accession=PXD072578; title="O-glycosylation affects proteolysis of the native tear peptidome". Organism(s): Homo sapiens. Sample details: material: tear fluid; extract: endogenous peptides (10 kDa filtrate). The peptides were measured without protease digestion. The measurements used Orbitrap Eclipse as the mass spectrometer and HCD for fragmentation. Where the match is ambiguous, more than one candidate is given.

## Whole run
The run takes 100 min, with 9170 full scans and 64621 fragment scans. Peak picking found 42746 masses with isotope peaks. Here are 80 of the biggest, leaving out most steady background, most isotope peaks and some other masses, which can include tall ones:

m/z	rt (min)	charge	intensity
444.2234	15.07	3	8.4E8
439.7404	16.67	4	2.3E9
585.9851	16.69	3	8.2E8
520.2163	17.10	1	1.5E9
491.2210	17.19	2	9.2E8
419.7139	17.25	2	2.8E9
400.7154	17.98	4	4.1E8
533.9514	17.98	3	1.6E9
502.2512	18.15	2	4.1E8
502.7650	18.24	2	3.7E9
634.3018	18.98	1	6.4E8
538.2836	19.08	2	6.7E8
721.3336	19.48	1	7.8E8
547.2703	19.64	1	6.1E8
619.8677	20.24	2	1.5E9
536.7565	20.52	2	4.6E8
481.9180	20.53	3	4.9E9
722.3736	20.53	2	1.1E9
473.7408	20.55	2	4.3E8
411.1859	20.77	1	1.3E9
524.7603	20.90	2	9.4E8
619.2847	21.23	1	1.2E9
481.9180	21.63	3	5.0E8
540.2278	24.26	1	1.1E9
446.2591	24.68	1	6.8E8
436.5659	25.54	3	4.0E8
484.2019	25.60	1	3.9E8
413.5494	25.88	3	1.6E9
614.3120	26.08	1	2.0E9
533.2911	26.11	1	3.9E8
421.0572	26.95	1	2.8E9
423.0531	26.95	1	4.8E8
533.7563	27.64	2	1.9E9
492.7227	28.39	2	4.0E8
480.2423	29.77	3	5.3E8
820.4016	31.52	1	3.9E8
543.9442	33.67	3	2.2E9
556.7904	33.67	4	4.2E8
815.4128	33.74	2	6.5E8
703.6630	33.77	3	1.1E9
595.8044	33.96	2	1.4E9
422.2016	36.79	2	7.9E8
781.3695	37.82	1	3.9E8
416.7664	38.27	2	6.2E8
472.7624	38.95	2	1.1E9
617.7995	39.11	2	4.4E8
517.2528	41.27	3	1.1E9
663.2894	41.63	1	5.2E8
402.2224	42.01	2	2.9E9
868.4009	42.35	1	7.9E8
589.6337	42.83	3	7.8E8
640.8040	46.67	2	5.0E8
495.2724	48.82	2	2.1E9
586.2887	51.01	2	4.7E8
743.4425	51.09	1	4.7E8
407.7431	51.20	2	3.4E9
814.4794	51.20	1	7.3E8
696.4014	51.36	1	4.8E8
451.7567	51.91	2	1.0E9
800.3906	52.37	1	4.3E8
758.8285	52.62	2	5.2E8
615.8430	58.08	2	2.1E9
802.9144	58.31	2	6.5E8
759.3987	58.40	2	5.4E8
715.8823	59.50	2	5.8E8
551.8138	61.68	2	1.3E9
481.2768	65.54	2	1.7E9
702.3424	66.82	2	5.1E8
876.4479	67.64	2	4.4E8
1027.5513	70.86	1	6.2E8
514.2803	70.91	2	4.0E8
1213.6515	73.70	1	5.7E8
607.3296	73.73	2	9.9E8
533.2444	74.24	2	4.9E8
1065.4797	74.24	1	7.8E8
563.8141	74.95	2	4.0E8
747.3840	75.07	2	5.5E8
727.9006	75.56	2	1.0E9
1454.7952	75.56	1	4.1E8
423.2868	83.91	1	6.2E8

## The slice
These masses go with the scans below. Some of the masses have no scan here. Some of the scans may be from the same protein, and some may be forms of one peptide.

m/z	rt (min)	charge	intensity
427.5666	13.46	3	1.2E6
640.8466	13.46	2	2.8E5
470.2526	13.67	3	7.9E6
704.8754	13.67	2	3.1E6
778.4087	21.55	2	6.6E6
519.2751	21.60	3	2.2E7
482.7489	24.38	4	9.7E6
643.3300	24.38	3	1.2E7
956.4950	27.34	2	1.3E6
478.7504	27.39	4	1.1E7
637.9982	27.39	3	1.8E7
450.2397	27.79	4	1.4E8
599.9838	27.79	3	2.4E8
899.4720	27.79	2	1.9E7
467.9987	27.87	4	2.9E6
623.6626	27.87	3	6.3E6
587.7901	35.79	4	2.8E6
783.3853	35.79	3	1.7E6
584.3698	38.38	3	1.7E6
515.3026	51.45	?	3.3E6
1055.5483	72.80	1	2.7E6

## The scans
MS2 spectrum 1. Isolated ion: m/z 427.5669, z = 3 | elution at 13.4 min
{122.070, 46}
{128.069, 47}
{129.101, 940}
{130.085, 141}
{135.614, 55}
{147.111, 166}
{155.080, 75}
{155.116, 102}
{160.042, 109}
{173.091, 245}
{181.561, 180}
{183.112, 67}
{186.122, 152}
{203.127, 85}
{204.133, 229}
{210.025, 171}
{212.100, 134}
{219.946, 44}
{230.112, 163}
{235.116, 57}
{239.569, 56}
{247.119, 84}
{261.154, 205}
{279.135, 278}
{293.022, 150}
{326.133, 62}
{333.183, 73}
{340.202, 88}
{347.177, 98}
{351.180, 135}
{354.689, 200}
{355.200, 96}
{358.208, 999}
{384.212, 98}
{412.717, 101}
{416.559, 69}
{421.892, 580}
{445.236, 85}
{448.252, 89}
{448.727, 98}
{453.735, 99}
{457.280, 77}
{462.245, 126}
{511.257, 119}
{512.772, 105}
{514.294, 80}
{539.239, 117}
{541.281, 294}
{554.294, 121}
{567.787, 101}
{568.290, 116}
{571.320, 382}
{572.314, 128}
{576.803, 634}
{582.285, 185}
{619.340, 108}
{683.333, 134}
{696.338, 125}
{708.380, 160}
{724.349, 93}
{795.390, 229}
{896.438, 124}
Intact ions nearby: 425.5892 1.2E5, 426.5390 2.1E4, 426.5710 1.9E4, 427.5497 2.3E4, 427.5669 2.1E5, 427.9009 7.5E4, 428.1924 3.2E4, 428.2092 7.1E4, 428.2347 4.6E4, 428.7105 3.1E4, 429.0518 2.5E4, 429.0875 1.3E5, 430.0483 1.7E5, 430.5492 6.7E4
Proposed peptides:
1. KAGKGMHGGVPGGK: very high, 99%
Ion assignments: 358.208 y4, 129.101 y1-H2O, 576.803 y13++, 421.892 parent-NH3+++, 571.320 y7, 541.281 y12++, 204.133 y2, 261.154 y3, 354.689 y8++, 147.111 y1, 708.380 y8, 186.122 y2-H2O, 130.085 y1-NH3, 351.180 internal HGGV, 462.245 b10++, 896.438 y10, 554.294 y7-NH3, 568.290 y13-NH3++, 512.772 y11++, 567.787 b13++, 412.717 b9++, 453.735 b10-NH3++, 347.177 b7-NH3++, 448.727 y10++, 514.294 y6, 457.280 y5, 155.080 internal PG, 183.112 b2-NH3

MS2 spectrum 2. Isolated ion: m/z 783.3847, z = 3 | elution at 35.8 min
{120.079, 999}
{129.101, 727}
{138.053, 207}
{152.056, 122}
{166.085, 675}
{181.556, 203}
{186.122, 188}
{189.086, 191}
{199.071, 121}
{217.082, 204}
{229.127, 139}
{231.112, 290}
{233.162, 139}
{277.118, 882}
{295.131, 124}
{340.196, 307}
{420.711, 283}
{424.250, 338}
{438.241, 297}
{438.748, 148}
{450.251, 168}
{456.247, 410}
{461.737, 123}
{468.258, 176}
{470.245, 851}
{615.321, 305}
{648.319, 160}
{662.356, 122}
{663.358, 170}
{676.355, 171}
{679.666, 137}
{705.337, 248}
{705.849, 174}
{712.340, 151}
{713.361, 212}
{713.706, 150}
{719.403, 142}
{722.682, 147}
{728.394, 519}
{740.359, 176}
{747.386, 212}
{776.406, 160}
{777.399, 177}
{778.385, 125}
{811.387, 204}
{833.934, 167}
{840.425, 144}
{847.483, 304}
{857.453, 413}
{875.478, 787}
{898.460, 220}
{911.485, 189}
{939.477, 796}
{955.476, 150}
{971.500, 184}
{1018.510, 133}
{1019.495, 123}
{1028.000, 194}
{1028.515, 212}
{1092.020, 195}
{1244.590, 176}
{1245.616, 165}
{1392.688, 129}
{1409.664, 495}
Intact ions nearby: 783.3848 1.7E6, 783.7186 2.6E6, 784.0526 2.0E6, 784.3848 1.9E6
Proposed peptides:
1. KAGKGM(+15.99)HGGVPGGKQFIENGSEF: high, 90%
Ion assignments: 120.079 b3-H2O++, 277.118 y2-H2O, 470.245 b10++, 939.477 b10, 875.478 b10-CH4SO, 166.085 y1, 1409.664 y13, 340.196 internal PGGK, 615.321 internal PGGKQF, 420.711 b9++, 705.337 y13++, 898.460 b18++, 1092.020 b22++, 911.485 a10, 777.399 b16++, 833.934 b17++, 955.476 b19++, 840.425 b9, 1018.510 b11-H2O, 295.131 y2, 461.737 b10-NH3++, 1019.495 b11-NH3

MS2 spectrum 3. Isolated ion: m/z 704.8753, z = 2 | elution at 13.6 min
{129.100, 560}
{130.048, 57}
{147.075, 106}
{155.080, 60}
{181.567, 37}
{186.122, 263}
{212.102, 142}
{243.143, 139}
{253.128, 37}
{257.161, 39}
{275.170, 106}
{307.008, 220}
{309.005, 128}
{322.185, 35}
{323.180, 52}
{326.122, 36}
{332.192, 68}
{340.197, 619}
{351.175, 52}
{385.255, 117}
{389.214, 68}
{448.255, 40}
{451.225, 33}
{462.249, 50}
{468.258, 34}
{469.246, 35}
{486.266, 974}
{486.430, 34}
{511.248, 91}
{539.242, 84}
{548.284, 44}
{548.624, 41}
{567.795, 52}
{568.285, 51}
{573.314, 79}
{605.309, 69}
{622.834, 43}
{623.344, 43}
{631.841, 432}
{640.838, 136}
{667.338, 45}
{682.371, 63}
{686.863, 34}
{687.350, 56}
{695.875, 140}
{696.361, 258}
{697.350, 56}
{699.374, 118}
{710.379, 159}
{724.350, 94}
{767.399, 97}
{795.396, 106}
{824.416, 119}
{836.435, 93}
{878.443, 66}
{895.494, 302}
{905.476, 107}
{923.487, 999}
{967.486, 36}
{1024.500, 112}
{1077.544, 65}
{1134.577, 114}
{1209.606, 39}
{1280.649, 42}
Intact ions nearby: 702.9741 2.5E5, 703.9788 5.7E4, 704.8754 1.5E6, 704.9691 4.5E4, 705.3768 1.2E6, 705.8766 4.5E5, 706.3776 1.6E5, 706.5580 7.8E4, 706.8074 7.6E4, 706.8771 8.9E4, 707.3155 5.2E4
Compared with scan 1, the neutral mass is about 128.06 Da heavier. The peaks in common include scan 1's b10++ and b13++. Shifted by that mass: scan 1's y1 to 275.170 (y2 here), y2 to 332.192 (y3 here), y3 to 389.214 (y4 here), y4 to 486.266 (y5 here), y7 to 699.374 (y8 here).
Proposed peptides:
1. KAGKGMHGGVPGGKQ: very high, 99%
Ion assignments: 923.487 b10, 486.266 y5, 340.197 internal PGGK, 631.841 b14++, 895.494 a10, 186.122 internal GK, 696.361 parent-NH3++, 710.379 b7, 212.102 internal PGG, 695.875 parent-H2O++, 243.143 internal GKG, 640.838 y14++, 824.416 b9, 699.374 y8, 385.255 b4, 1134.577 b13, 1024.500 y11, 905.476 b10-H2O, 275.170 y2, 147.075 y1, 767.399 b8, 836.435 y9, 573.314 b6, 605.309 y13++, 389.214 y4, 332.192 y3, 1077.544 b12, 155.080 internal PG, 130.048 y1-NH3, 351.175 internal HGGV, 567.795 b13++, 568.285 y12-NH3++, 462.249 b10++, 622.834 b14-H2O++, 1280.649 y14, 1209.606 y13, 257.161 b3, 967.486 y10, 469.246 y5-NH3

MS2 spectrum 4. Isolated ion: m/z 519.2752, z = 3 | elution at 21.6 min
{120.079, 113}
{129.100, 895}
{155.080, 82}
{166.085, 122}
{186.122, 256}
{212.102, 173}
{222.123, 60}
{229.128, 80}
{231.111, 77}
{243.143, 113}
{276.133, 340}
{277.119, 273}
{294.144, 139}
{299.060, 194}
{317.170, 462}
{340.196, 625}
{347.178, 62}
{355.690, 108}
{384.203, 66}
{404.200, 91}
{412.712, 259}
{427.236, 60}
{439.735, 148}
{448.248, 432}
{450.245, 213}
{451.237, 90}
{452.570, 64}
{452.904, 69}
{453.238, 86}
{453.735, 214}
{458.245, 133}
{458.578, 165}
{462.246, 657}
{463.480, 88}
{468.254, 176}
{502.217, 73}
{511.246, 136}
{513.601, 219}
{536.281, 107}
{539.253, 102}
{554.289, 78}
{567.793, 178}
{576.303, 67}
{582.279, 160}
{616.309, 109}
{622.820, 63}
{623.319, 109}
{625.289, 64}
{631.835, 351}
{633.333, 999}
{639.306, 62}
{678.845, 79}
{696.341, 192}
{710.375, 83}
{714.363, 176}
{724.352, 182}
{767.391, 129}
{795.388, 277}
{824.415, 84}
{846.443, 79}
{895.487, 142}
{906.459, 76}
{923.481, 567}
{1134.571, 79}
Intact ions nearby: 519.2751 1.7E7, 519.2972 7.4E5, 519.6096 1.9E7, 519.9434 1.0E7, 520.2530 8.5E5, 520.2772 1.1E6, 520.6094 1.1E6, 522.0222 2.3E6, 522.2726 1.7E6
Compared with scan 3, this peptide measures about 147.07 Da heavier. The peaks in common include that scan's b7, b8, b9, b10, b10++, b13, b13++ and b14++. Moved by the same mass, divided by the ion's charge: scan 3's y1 to 294.144 (y2 here), y4 to 536.281 (y5 here), y5 to 633.333 (y6 here), y8 to 846.443 (y9 here), y13++ to 678.845 (y14++ here).
Proposed peptides:
1. KAGKGMHGGVPGGKQF: very high, 99%
Ion assignments: 633.333 y6, 462.246 b10++, 340.196 internal PGGK, 923.481 b10, 317.170 y6++, 631.835 b14++, 276.133 y2-H2O, 277.119 y2-NH3, 412.712 b9++, 186.122 internal GK, 513.601 parent-NH3+++, 453.735 b10-NH3++, 567.793 b13++, 714.363 y15++, 468.254 internal PGGKQ, 212.102 internal PGG, 895.487 a10, 294.144 y2, 767.391 b8, 166.085 y1, 243.143 internal GKG, 120.079 b3-H2O++, 616.309 y6-NH3, 355.690 b7++, 536.281 y5, 404.200 b9-NH3++, 453.238 b10-H2O++, 824.415 b9, 710.375 b7, 155.080 internal PG, 846.443 y9, 678.845 y14++, 1134.571 b13, 906.459 b10-NH3, 384.203 b8++, 347.178 b7-NH3++

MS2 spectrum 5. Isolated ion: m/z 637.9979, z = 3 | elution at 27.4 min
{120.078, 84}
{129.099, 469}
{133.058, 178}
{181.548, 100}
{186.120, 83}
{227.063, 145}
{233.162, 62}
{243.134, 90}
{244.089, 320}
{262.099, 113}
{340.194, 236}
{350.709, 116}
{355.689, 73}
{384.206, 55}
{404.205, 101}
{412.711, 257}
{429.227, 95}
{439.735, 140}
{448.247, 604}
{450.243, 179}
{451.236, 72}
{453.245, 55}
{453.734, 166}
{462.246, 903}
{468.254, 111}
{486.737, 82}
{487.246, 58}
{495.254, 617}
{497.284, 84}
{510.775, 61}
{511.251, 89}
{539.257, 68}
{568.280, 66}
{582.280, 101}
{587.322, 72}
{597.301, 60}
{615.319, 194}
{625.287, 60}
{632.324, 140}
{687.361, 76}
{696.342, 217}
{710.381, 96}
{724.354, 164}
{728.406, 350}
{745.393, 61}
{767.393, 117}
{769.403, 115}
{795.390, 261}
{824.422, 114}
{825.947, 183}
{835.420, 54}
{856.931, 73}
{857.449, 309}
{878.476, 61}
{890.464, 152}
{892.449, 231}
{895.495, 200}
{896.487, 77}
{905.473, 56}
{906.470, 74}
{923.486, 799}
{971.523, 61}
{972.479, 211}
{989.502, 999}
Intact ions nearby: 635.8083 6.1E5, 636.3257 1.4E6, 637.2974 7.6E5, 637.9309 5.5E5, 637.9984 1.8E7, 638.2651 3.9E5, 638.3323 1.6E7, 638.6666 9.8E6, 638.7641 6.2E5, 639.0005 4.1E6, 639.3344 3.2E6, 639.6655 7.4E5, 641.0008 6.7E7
Relative to scan 4, this peptide measures about 356.17 Da heavier. Shared peaks include scan 4's b7, b7++, b8, b8++, b9, b9++, b10 and b10++. Moved by the same mass, divided by the ion's charge: scan 4's y5 to 892.449 (y8 here), y6 to 989.502 (y9 here), y6++ to 495.254 (y9++ here), y14++ to 856.931 (y17++ here).
Proposed peptides:
1. KAGKGMHGGVPGGKQFIEN: very high, 99%
Ion assignments: 989.502 y9, 462.246 b10++, 923.486 b10, 495.254 y9++, 244.089 y2-H2O, 412.711 b9++, 340.194 internal PGGK, 892.449 y8, 972.479 y9-NH3, 895.495 a10, 615.319 internal PGGKQF, 825.947 b17++, 453.734 b10-NH3++, 890.464 b18++, 632.324 parent-NH3+++, 767.393 b8, 769.403 b16++, 824.422 b9, 262.099 y2, 468.254 internal PGGKQ, 404.205 b9-NH3++, 710.381 b7, 243.134 internal IE, 120.078 b3-H2O++, 486.737 y9-NH3++, 687.361 b15-NH3++, 906.470 b10-NH3, 355.689 b7++, 856.931 y17++, 510.775 b11++, 905.473 b10-H2O, 453.245 b10-H2O++, 384.206 b8++, 835.420 y7

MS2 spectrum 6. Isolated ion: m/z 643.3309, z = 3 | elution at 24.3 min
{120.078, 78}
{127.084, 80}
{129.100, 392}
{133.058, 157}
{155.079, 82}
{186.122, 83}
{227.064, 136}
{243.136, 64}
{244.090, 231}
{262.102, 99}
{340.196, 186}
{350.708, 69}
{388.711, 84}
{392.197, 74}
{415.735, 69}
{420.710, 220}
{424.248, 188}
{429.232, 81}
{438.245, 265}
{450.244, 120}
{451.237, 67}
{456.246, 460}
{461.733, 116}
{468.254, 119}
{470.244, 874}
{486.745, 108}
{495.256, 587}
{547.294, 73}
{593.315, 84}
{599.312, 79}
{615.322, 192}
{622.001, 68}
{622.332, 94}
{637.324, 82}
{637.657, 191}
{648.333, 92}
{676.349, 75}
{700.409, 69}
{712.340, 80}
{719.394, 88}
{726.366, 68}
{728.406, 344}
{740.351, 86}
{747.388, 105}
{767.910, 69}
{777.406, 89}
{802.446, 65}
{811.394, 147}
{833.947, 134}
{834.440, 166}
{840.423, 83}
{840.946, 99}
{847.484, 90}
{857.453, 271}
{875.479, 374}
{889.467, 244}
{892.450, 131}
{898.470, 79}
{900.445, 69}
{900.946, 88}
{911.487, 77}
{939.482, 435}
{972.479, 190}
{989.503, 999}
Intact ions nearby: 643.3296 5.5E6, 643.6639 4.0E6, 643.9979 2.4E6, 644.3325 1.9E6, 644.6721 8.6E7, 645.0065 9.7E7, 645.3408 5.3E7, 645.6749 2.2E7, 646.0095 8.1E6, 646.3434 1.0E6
Compared with scan 5, the neutral mass is about 16.00 Da heavier. Recurring here: that scan's y2, y8, y9 and y9++. Shifted by that mass, divided by the ion's charge: scan 5's b7 to 726.366, b8++ to 392.197, b9 to 840.423, b9++ to 420.710, b10 to 939.482.
Proposed peptides:
1. KAGKGM(+15.99)HGGVPGGKQFIEN: very high, 98%
Ion assignments: 989.503 y9, 470.244 b10++, 495.256 y9++, 939.482 b10, 875.479 b10-CH4SO, 889.467 b18-H2O++, 244.090 y2-H2O, 420.710 b9++, 615.322 internal PGGKQF, 637.657 parent-NH3+++, 972.479 y9-NH3, 340.196 internal PGGK, 133.058 y1, 833.947 b17++, 892.450 y8, 468.254 internal PGGKQ, 461.733 b10-NH3++, 486.745 y9-NH3++, 262.102 y2, 622.332 parent-CH4SO+++ isotope, 777.406 b16++, 900.946 y18++ isotope, 719.394 b8-CH4SO, 840.423 b9, 186.122 internal GK, 637.324 parent-H2O+++, 898.470 b18++, 120.078 b3-H2O++, 911.487 a10, 392.197 b8++, 900.445 y18++, 726.366 b7, 622.001 parent-CH4SO+++, 243.136 internal IE

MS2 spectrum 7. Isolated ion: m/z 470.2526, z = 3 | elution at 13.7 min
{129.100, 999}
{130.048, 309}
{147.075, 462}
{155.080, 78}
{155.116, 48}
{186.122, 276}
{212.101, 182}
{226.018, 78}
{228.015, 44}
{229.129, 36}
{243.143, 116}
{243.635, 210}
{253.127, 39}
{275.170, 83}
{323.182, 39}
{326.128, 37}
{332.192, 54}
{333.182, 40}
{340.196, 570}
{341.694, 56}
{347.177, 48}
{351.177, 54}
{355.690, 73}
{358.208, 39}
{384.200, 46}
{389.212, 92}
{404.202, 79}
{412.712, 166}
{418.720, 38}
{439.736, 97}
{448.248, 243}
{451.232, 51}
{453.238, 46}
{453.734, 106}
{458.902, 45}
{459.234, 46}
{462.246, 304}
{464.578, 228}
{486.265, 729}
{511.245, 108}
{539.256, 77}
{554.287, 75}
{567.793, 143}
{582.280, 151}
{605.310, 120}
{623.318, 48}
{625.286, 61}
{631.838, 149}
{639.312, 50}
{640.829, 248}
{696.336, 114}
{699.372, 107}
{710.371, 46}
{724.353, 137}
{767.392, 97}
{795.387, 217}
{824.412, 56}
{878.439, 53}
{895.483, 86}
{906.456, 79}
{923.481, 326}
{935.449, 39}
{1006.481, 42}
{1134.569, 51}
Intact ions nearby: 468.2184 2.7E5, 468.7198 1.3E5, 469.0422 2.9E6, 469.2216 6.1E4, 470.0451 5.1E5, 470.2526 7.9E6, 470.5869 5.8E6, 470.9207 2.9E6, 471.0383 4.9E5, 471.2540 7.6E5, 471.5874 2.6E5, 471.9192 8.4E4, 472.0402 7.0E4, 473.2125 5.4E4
The same neutral mass as scan 3, at another charge and at about the same time. The peaks in common include scan 3's y1, y2, y3, y4, y5, y8, y13++ and y14++.
Proposed peptides:
1. KAGKGMHGGVPGGKQ: very high, 99%
Ion assignments: 486.265 y5, 340.196 internal PGGK, 147.075 y1, 923.481 b10, 130.048 y1-NH3, 462.246 b10++, 186.122 internal GK, 640.829 y14++, 464.578 parent-NH3+++, 243.635 y5++, 212.101 internal PGG, 412.712 b9++, 631.838 b14++, 567.793 b13++, 605.310 y13++, 243.143 internal GKG, 699.372 y8, 453.734 b10-NH3++, 767.392 b8, 389.212 y4, 895.483 a10, 275.170 y2, 404.202 b9-NH3++, 906.456 b10-NH3, 155.080 internal PG, 355.690 b7++, 824.412 b9, 351.177 internal HGGV, 332.192 y3, 1134.569 b13, 623.318 b14-NH3++, 347.177 b7-NH3++, 384.200 b8++, 453.238 b10-H2O++, 710.371 b7, 418.720 y9++, 326.128 internal GMH

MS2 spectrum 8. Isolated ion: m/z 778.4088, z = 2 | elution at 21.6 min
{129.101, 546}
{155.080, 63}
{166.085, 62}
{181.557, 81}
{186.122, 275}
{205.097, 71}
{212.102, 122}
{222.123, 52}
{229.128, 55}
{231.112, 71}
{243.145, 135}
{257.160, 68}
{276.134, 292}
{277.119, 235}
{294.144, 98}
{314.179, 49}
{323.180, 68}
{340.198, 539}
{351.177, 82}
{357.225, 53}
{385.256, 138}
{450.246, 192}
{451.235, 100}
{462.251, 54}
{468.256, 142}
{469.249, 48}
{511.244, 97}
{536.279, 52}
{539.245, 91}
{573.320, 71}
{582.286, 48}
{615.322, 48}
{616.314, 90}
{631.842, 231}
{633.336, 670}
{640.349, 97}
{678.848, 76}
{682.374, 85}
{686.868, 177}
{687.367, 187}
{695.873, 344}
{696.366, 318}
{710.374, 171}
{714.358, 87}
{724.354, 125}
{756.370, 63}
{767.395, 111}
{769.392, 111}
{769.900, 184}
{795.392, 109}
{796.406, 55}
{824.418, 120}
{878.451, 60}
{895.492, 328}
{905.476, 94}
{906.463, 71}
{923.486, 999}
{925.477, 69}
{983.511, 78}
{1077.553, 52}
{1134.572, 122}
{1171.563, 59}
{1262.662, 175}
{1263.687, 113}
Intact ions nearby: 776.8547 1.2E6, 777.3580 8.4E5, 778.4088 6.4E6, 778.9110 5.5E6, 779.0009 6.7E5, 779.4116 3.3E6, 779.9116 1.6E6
The same neutral mass as scan 4, in a different charge state and at about the same time. Recurring here: scan 4's b13, b14++, y1, y2, y5, y6, y14++ and y15++.
Proposed peptides:
1. KAGKGMHGGVPGGKQF: very high, 99%
Ion assignments: 923.486 b10, 633.336 y6, 340.198 internal PGGK, 695.873 b15++, 895.492 a10, 276.134 y2-H2O, 186.122 internal GK, 277.119 y2-NH3, 631.842 b14++, 687.367 b15-NH3++, 769.900 parent-NH3++, 686.868 b15-H2O++, 1262.662 b14, 710.374 b7, 468.256 internal PGGKQ, 385.256 b4, 243.145 internal GKG, 212.102 internal PGG, 1134.572 b13, 824.418 b9, 767.395 b8, 769.392 parent-H2O++, 294.144 y2, 905.476 b10-H2O, 616.314 y6-NH3, 714.358 y15++, 351.177 internal HGGV, 983.511 y10, 678.848 y14++, 573.320 b6, 906.463 b10-NH3, 257.160 b3, 155.080 internal PG, 166.085 y1, 1171.563 y12, 462.251 b10++, 1077.553 b12, 536.279 y5, 314.179 internal GKQ

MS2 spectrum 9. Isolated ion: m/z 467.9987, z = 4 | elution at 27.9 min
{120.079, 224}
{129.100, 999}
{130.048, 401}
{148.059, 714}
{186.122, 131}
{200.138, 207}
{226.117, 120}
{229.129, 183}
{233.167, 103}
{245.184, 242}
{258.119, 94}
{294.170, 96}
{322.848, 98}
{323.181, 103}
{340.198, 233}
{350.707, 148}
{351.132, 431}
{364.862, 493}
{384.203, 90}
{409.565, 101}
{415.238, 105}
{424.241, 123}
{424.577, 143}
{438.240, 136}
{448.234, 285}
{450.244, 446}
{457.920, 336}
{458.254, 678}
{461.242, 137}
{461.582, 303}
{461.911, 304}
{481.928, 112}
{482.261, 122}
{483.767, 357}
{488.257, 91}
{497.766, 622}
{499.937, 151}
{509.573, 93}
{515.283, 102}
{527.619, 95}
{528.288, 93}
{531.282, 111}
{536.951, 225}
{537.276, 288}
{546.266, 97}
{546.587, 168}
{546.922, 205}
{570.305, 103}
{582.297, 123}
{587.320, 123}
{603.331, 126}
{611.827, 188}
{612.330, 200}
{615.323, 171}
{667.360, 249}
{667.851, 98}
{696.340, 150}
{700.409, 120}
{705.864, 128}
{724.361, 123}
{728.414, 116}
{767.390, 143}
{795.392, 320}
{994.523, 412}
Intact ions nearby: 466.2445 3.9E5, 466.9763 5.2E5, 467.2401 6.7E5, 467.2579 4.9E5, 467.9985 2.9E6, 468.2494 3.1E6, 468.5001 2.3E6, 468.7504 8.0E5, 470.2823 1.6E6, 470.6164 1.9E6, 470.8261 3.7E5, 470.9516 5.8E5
Proposed peptides:
1. AKAGKGMHGGVPGGKQFIE: high, 90%
Ion assignments: 148.059 y1, 497.766 b11++, 994.523 b11, 130.048 y1-H2O, 448.234 b10++, 667.360 b15++, 340.198 internal PGGK, 536.951 b17+++, 120.079 imm(F), 200.138 b2, 615.323 internal PGGKQF, 438.240 y8++

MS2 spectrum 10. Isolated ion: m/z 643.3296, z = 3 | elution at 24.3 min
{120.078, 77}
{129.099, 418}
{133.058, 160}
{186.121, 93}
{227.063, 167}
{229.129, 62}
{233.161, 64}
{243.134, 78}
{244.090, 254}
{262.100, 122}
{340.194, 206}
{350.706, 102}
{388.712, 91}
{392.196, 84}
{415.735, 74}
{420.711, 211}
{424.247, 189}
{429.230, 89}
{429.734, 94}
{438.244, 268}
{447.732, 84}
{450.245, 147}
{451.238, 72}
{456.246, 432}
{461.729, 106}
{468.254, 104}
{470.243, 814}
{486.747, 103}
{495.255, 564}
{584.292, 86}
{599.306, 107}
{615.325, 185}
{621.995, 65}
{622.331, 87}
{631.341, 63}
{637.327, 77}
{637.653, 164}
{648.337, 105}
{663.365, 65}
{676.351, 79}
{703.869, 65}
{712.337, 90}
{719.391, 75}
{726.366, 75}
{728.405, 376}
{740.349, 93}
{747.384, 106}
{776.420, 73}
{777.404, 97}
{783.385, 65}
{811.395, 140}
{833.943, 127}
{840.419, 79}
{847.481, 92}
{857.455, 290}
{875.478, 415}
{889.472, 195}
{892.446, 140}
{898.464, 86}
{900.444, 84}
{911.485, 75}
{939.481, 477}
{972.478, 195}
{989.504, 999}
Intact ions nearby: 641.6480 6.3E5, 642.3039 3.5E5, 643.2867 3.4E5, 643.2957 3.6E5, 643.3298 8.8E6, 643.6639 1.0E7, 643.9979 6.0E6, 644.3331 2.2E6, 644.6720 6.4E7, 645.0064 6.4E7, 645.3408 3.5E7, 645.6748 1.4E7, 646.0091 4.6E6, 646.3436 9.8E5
Same precursor as scan 6 and at about the same time. Recurring here: scan 6's b16++, b17++, b18++, y2, y8, y9, y9++ and y18++.
Proposed peptides:
1. KAGKGM(+15.99)HGGVPGGKQFIEN: very high, 98%
Ion assignments: 989.504 y9, 470.243 b10++, 495.255 y9++, 939.481 b10, 875.478 b10-CH4SO, 244.090 y2-H2O, 420.711 b9++, 340.194 internal PGGK, 972.478 y9-NH3, 615.325 internal PGGKQF, 637.653 parent-NH3+++, 892.446 y8, 833.943 b17++, 262.100 y2, 461.729 b10-NH3++, 468.254 internal PGGKQ, 486.747 y9-NH3++, 777.404 b16++, 622.331 parent-CH4SO+++ isotope, 898.464 b18++, 392.196 b8++, 900.444 y18++, 840.419 b9, 243.134 internal IE, 637.327 parent-H2O+++, 120.078 b3-H2O++, 911.485 a10, 726.366 b7, 719.391 b8-CH4SO, 783.385 b8, 621.995 parent-CH4SO+++, 703.869 b15++

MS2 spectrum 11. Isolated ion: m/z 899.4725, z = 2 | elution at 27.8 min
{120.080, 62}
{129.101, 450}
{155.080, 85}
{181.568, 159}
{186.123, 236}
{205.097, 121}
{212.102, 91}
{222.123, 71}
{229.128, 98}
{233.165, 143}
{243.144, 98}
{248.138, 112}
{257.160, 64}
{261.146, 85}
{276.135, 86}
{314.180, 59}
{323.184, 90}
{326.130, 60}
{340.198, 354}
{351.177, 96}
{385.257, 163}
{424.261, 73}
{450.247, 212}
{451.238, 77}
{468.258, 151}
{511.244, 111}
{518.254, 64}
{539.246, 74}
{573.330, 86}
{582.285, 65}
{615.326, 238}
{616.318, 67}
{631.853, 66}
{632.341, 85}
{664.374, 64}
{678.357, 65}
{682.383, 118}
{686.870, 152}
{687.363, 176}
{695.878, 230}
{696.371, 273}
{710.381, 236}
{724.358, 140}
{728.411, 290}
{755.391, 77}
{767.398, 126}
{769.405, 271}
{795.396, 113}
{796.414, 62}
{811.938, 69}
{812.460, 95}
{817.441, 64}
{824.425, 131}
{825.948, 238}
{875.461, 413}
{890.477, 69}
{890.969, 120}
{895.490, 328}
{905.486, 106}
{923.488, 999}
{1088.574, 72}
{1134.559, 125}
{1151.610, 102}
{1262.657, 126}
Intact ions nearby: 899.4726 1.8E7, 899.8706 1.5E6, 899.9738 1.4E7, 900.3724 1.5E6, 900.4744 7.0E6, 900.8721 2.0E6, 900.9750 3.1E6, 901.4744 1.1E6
Relative to scan 5, the neutral mass is about 114.04 Da lighter. The peaks in common include scan 5's b7, b8, b9, b10, b16++ and b17++. Moved by the same mass: that scan's y9 to 875.461 (y8 here).
Proposed peptides:
1. KAGKGMHGGVPGGKQFIE: very high, 99%
Ion assignments: 923.488 b10, 875.461 y8, 340.198 internal PGGK, 895.490 a10, 769.405 b16++, 825.948 b17++, 615.326 internal PGGKQF, 186.123 internal GK, 710.381 b7, 695.878 b15++, 687.363 b15-NH3++, 385.257 b4, 686.870 b15-H2O++, 468.258 internal PGGKQ, 824.425 b9, 767.398 b8, 1262.657 b14, 890.969 parent-NH3++, 682.383 a7, 248.138 internal QF-CO, 905.486 b10-H2O, 243.144 internal GKG, 351.177 internal HGGV, 212.102 internal PGG, 276.135 internal QF, 155.080 internal PG, 261.146 y2, 424.261 b5-H2O, 1088.574 y11, 890.477 parent-H2O++, 631.853 b14++, 817.441 b17-NH3++, 257.160 b3, 518.254 y4-H2O, 664.374 y5, 120.080 imm(F), 326.130 internal GMH, 314.180 internal GKQ

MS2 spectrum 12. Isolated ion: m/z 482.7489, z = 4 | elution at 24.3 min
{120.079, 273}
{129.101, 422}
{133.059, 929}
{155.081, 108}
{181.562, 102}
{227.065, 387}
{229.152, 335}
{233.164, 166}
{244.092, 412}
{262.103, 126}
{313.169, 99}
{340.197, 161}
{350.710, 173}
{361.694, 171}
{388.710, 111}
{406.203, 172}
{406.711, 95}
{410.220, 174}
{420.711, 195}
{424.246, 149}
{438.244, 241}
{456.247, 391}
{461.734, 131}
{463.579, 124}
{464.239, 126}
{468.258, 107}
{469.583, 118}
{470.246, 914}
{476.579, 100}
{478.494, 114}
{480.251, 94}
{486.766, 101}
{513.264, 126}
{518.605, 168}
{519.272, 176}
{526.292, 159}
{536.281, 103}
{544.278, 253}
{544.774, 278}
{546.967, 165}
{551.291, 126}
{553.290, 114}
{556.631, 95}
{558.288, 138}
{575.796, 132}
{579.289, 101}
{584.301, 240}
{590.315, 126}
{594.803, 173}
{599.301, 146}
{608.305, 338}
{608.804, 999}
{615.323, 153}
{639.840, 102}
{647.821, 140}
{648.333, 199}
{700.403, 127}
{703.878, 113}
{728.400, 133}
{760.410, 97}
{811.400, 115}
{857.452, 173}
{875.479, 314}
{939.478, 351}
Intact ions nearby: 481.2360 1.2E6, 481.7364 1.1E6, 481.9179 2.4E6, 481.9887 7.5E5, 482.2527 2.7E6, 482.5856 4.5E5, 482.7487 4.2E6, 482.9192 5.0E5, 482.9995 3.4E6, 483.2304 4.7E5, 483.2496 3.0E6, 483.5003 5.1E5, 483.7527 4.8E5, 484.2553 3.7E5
Same neutral mass as scan 10, in a different charge state and at about the same time. The peaks in common include that scan's b9++, b10, b10++, b15++ and y2.
Proposed peptides:
1. KAGKGM(+15.99)HGGVPGGKQFIEN: high, 90%
Ion assignments: 133.059 y1, 470.246 b10++, 244.092 y2-H2O, 939.478 b10, 875.479 b10-CH4SO, 120.079 b3-H2O++, 420.711 b9++, 518.605 b16+++, 340.197 internal PGGK, 615.323 internal PGGKQF, 575.796 b13++, 461.734 b10-NH3++, 262.103 y2, 469.583 b15+++, 478.494 parent-NH3++++, 703.878 b15++, 468.258 internal PGGKQ, 536.281 y10-NH3++, 639.840 b14++, 760.410 y6-H2O

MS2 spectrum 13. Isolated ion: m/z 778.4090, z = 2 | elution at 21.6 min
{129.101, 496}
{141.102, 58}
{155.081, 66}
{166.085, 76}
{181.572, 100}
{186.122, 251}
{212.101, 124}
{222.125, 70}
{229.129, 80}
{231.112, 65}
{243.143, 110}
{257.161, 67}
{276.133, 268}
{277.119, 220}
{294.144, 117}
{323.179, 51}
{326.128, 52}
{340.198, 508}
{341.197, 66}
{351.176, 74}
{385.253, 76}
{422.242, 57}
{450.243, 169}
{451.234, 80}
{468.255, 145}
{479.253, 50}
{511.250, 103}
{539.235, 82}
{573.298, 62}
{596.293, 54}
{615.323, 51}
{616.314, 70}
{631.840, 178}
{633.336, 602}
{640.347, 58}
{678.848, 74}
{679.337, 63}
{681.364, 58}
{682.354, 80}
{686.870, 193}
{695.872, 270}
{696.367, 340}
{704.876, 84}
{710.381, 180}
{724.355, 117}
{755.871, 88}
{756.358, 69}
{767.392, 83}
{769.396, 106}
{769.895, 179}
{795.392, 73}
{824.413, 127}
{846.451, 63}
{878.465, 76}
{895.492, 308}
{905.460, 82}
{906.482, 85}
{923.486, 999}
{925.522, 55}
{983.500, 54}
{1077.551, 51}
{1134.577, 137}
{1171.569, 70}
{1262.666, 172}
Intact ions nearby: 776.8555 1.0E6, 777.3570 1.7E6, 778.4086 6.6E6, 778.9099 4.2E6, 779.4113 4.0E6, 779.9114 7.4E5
The same neutral mass as scan 4, at another charge and at about the same time. The peaks in common include that scan's b10, b13, b14++, y1, y2, y6, y9 and y14++.
Proposed peptides:
1. KAGKGMHGGVPGGKQF: very high, 99%
Ion assignments: 923.486 b10, 633.336 y6, 340.198 internal PGGK, 895.492 a10, 695.872 b15++, 276.133 y2-H2O, 186.122 internal GK, 277.119 y2-NH3, 686.870 b15-H2O++, 710.381 b7, 769.895 parent-NH3++, 631.840 b14++, 1262.666 b14, 468.255 internal PGGKQ, 1134.577 b13, 824.413 b9, 212.101 internal PGG, 294.144 y2, 243.143 internal GKG, 769.396 parent-H2O++, 767.392 b8, 905.460 b10-H2O, 385.253 b4, 166.085 y1, 678.848 y14++, 351.176 internal HGGV, 1171.569 y12, 616.314 y6-NH3, 257.161 b3, 155.081 internal PG, 846.451 y9, 422.242 y3, 983.500 y10, 326.128 internal GMH, 1077.551 b12, 479.253 y4

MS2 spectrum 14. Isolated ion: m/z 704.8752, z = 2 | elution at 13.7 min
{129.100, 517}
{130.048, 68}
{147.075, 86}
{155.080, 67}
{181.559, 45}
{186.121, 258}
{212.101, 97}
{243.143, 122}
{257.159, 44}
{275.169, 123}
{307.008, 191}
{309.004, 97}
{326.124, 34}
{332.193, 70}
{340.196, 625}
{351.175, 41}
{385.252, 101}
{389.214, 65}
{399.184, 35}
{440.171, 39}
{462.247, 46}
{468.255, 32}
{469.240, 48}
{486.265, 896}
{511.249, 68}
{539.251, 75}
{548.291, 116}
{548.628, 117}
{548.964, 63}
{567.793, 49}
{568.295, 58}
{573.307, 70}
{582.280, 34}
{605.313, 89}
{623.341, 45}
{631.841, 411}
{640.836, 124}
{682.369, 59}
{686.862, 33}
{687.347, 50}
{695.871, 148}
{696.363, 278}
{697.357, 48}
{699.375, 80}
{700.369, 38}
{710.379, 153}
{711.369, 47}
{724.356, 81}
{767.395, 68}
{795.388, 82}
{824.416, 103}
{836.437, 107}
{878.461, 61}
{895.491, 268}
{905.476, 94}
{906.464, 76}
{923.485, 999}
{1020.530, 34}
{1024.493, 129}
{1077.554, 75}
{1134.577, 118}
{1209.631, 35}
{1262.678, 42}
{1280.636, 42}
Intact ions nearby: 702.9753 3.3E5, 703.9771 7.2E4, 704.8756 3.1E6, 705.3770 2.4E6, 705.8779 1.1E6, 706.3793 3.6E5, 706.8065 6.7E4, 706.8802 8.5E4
Same neutral mass as scan 7, in a different charge state and at about the same time. The peaks in common include that scan's y1, y2, y3, y4, y5, y8, y13++ and y14++.
Proposed peptides:
1. KAGKGMHGGVPGGKQ: very high, 99%
Ion assignments: 923.485 b10, 486.265 y5, 340.196 internal PGGK, 631.841 b14++, 696.363 parent-NH3++, 895.491 a10, 186.121 internal GK, 710.379 b7, 695.871 parent-H2O++, 1024.493 y11, 640.836 y14++, 275.169 y2, 243.143 internal GKG, 1134.577 b13, 836.437 y9, 824.416 b9, 385.252 b4, 212.101 internal PGG, 905.476 b10-H2O, 605.313 y13++, 147.075 y1, 699.375 y8, 906.464 b10-NH3, 1077.554 b12, 332.193 y3, 573.307 b6, 767.395 b8, 130.048 y1-NH3, 155.080 internal PG, 389.214 y4, 568.295 y12-NH3++, 567.793 b13++, 469.240 y5-NH3, 462.247 b10++, 623.341 b14-NH3++, 257.159 b3, 1262.678 b14, 1280.636 y14, 351.175 internal HGGV, 1209.631 y13, 326.124 internal GMH, 1020.530 b11

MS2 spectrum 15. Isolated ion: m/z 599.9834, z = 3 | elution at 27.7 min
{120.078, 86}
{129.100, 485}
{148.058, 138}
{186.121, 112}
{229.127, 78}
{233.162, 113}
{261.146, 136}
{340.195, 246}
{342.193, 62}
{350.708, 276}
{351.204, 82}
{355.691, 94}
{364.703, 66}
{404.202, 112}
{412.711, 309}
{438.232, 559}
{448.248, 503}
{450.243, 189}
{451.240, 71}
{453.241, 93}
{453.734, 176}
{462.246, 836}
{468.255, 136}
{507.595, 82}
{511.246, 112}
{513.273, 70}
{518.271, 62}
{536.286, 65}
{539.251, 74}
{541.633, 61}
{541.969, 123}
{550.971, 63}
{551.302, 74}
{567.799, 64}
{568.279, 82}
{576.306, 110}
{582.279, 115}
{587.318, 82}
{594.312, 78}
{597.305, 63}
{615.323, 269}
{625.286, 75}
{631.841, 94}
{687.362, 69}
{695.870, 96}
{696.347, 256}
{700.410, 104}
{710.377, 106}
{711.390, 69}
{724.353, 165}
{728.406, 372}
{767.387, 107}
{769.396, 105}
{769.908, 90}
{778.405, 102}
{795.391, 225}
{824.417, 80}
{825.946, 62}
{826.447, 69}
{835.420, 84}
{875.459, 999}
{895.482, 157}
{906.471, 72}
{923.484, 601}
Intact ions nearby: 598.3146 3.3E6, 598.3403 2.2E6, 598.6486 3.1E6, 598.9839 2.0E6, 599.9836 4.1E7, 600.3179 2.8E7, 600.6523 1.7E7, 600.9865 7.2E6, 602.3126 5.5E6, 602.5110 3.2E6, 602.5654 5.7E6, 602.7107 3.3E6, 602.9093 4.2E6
The same neutral mass as scan 11, at another charge and at about the same time. The peaks in common include scan 11's b7, b9, b10, b14++, b15++, b17++, y2 and y8.
Proposed peptides:
1. KAGKGMHGGVPGGKQFIE: very high, 99%
Ion assignments: 875.459 y8, 462.246 b10++, 923.484 b10, 438.232 y8++, 412.711 b9++, 615.323 internal PGGKQF, 340.195 internal PGGK, 453.734 b10-NH3++, 148.058 y1, 261.146 y2, 468.255 internal PGGKQ, 186.121 internal GK, 404.202 b9-NH3++, 710.377 b7, 778.405 y7, 695.870 b15++, 355.691 b7++, 631.841 b14++, 453.241 b10-H2O++, 120.078 b3-H2O++, 835.420 y17++, 824.417 b9, 594.312 parent-NH3+++, 687.362 b15-NH3++, 826.447 b17++ isotope, 567.799 b13++, 825.946 b17++

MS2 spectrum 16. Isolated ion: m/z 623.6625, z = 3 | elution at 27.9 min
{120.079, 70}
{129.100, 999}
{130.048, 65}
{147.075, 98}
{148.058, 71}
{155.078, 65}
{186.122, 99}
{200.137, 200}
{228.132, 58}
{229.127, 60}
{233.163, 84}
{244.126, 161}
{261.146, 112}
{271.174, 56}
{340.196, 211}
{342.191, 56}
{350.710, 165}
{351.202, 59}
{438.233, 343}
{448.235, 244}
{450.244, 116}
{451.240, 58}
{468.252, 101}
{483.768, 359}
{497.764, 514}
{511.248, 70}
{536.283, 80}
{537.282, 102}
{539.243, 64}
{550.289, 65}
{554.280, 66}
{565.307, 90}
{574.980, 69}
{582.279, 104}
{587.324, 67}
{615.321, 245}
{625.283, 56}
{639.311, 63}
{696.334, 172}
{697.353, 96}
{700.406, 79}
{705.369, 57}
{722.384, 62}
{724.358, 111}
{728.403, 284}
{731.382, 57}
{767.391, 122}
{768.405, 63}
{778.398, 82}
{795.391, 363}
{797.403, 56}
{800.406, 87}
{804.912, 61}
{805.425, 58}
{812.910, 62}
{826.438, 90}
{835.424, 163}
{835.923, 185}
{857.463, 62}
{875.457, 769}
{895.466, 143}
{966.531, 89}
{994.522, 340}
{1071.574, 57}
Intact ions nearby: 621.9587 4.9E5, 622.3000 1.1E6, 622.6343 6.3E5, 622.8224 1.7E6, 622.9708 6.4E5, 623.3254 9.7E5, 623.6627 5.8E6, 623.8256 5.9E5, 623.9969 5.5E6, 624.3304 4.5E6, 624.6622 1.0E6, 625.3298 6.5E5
The same neutral mass as scan 9, in a different charge state and at about the same time. Shared peaks include scan 9's b2, b10++, b11, b11++, y1 and y8++.
Proposed peptides:
1. AKAGKGMHGGVPGGKQFIE: high, 90%
Ion assignments: 875.457 y8, 497.764 b11++, 438.233 y8++, 994.522 b11, 615.321 internal PGGKQF, 448.235 b10++, 340.196 internal PGGK, 200.137 b2, 835.923 y17++ isotope, 835.424 y17++, 895.466 b10, 261.146 y2, 537.282 b12-H2O++, 468.252 internal PGGKQ, 826.438 y17-H2O++, 966.531 a11, 778.398 y7, 536.283 y11-NH3++, 148.058 y1, 120.079 imm(F), 130.048 y1-H2O, 722.384 b16-H2O++, 857.463 y8-H2O, 804.912 b17++, 731.382 b16++, 271.174 b3

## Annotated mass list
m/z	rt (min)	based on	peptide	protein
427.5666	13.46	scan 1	KAGKGMHGGVPGGK	LACRT
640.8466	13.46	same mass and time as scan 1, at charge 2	KAGKGMHGGVPGGK	LACRT
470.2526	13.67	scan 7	KAGKGMHGGVPGGKQ	LACRT
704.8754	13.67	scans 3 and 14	KAGKGMHGGVPGGKQ	LACRT
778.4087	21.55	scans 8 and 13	KAGKGMHGGVPGGKQF	LACRT
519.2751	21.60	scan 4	KAGKGMHGGVPGGKQF	LACRT
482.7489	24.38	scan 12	KAGKGM(+15.99)HGGVPGGKQFIEN	LACRT
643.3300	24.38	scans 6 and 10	KAGKGM(+15.99)HGGVPGGKQFIEN	LACRT
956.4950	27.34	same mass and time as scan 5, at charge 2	KAGKGMHGGVPGGKQFIEN	LACRT
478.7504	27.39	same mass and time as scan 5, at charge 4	KAGKGMHGGVPGGKQFIEN	LACRT
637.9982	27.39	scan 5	KAGKGMHGGVPGGKQFIEN	LACRT
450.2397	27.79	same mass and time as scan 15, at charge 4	KAGKGMHGGVPGGKQFIE	LACRT
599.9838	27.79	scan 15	KAGKGMHGGVPGGKQFIE	LACRT
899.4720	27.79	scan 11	KAGKGMHGGVPGGKQFIE	LACRT
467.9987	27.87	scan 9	AKAGKGMHGGVPGGKQFIE	LACRT
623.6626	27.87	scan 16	AKAGKGMHGGVPGGKQFIE	LACRT
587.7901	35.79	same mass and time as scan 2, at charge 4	KAGKGM(+15.99)HGGVPGGKQFIENGSEF	LACRT
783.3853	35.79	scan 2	KAGKGM(+15.99)HGGVPGGKQFIENGSEF	LACRT
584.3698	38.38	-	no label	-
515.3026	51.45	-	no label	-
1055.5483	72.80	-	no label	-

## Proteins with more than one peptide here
- Scans 1, 2, 3, 4, 5, 6, 7, 8, 9, 10, 11, 12, 13, 14, 15 and 16: 7 peptides of Extracellular glycoprotein lacritin (LACRT, Q9GZZ8). These scans cover residues 100-123 of its 138 residues.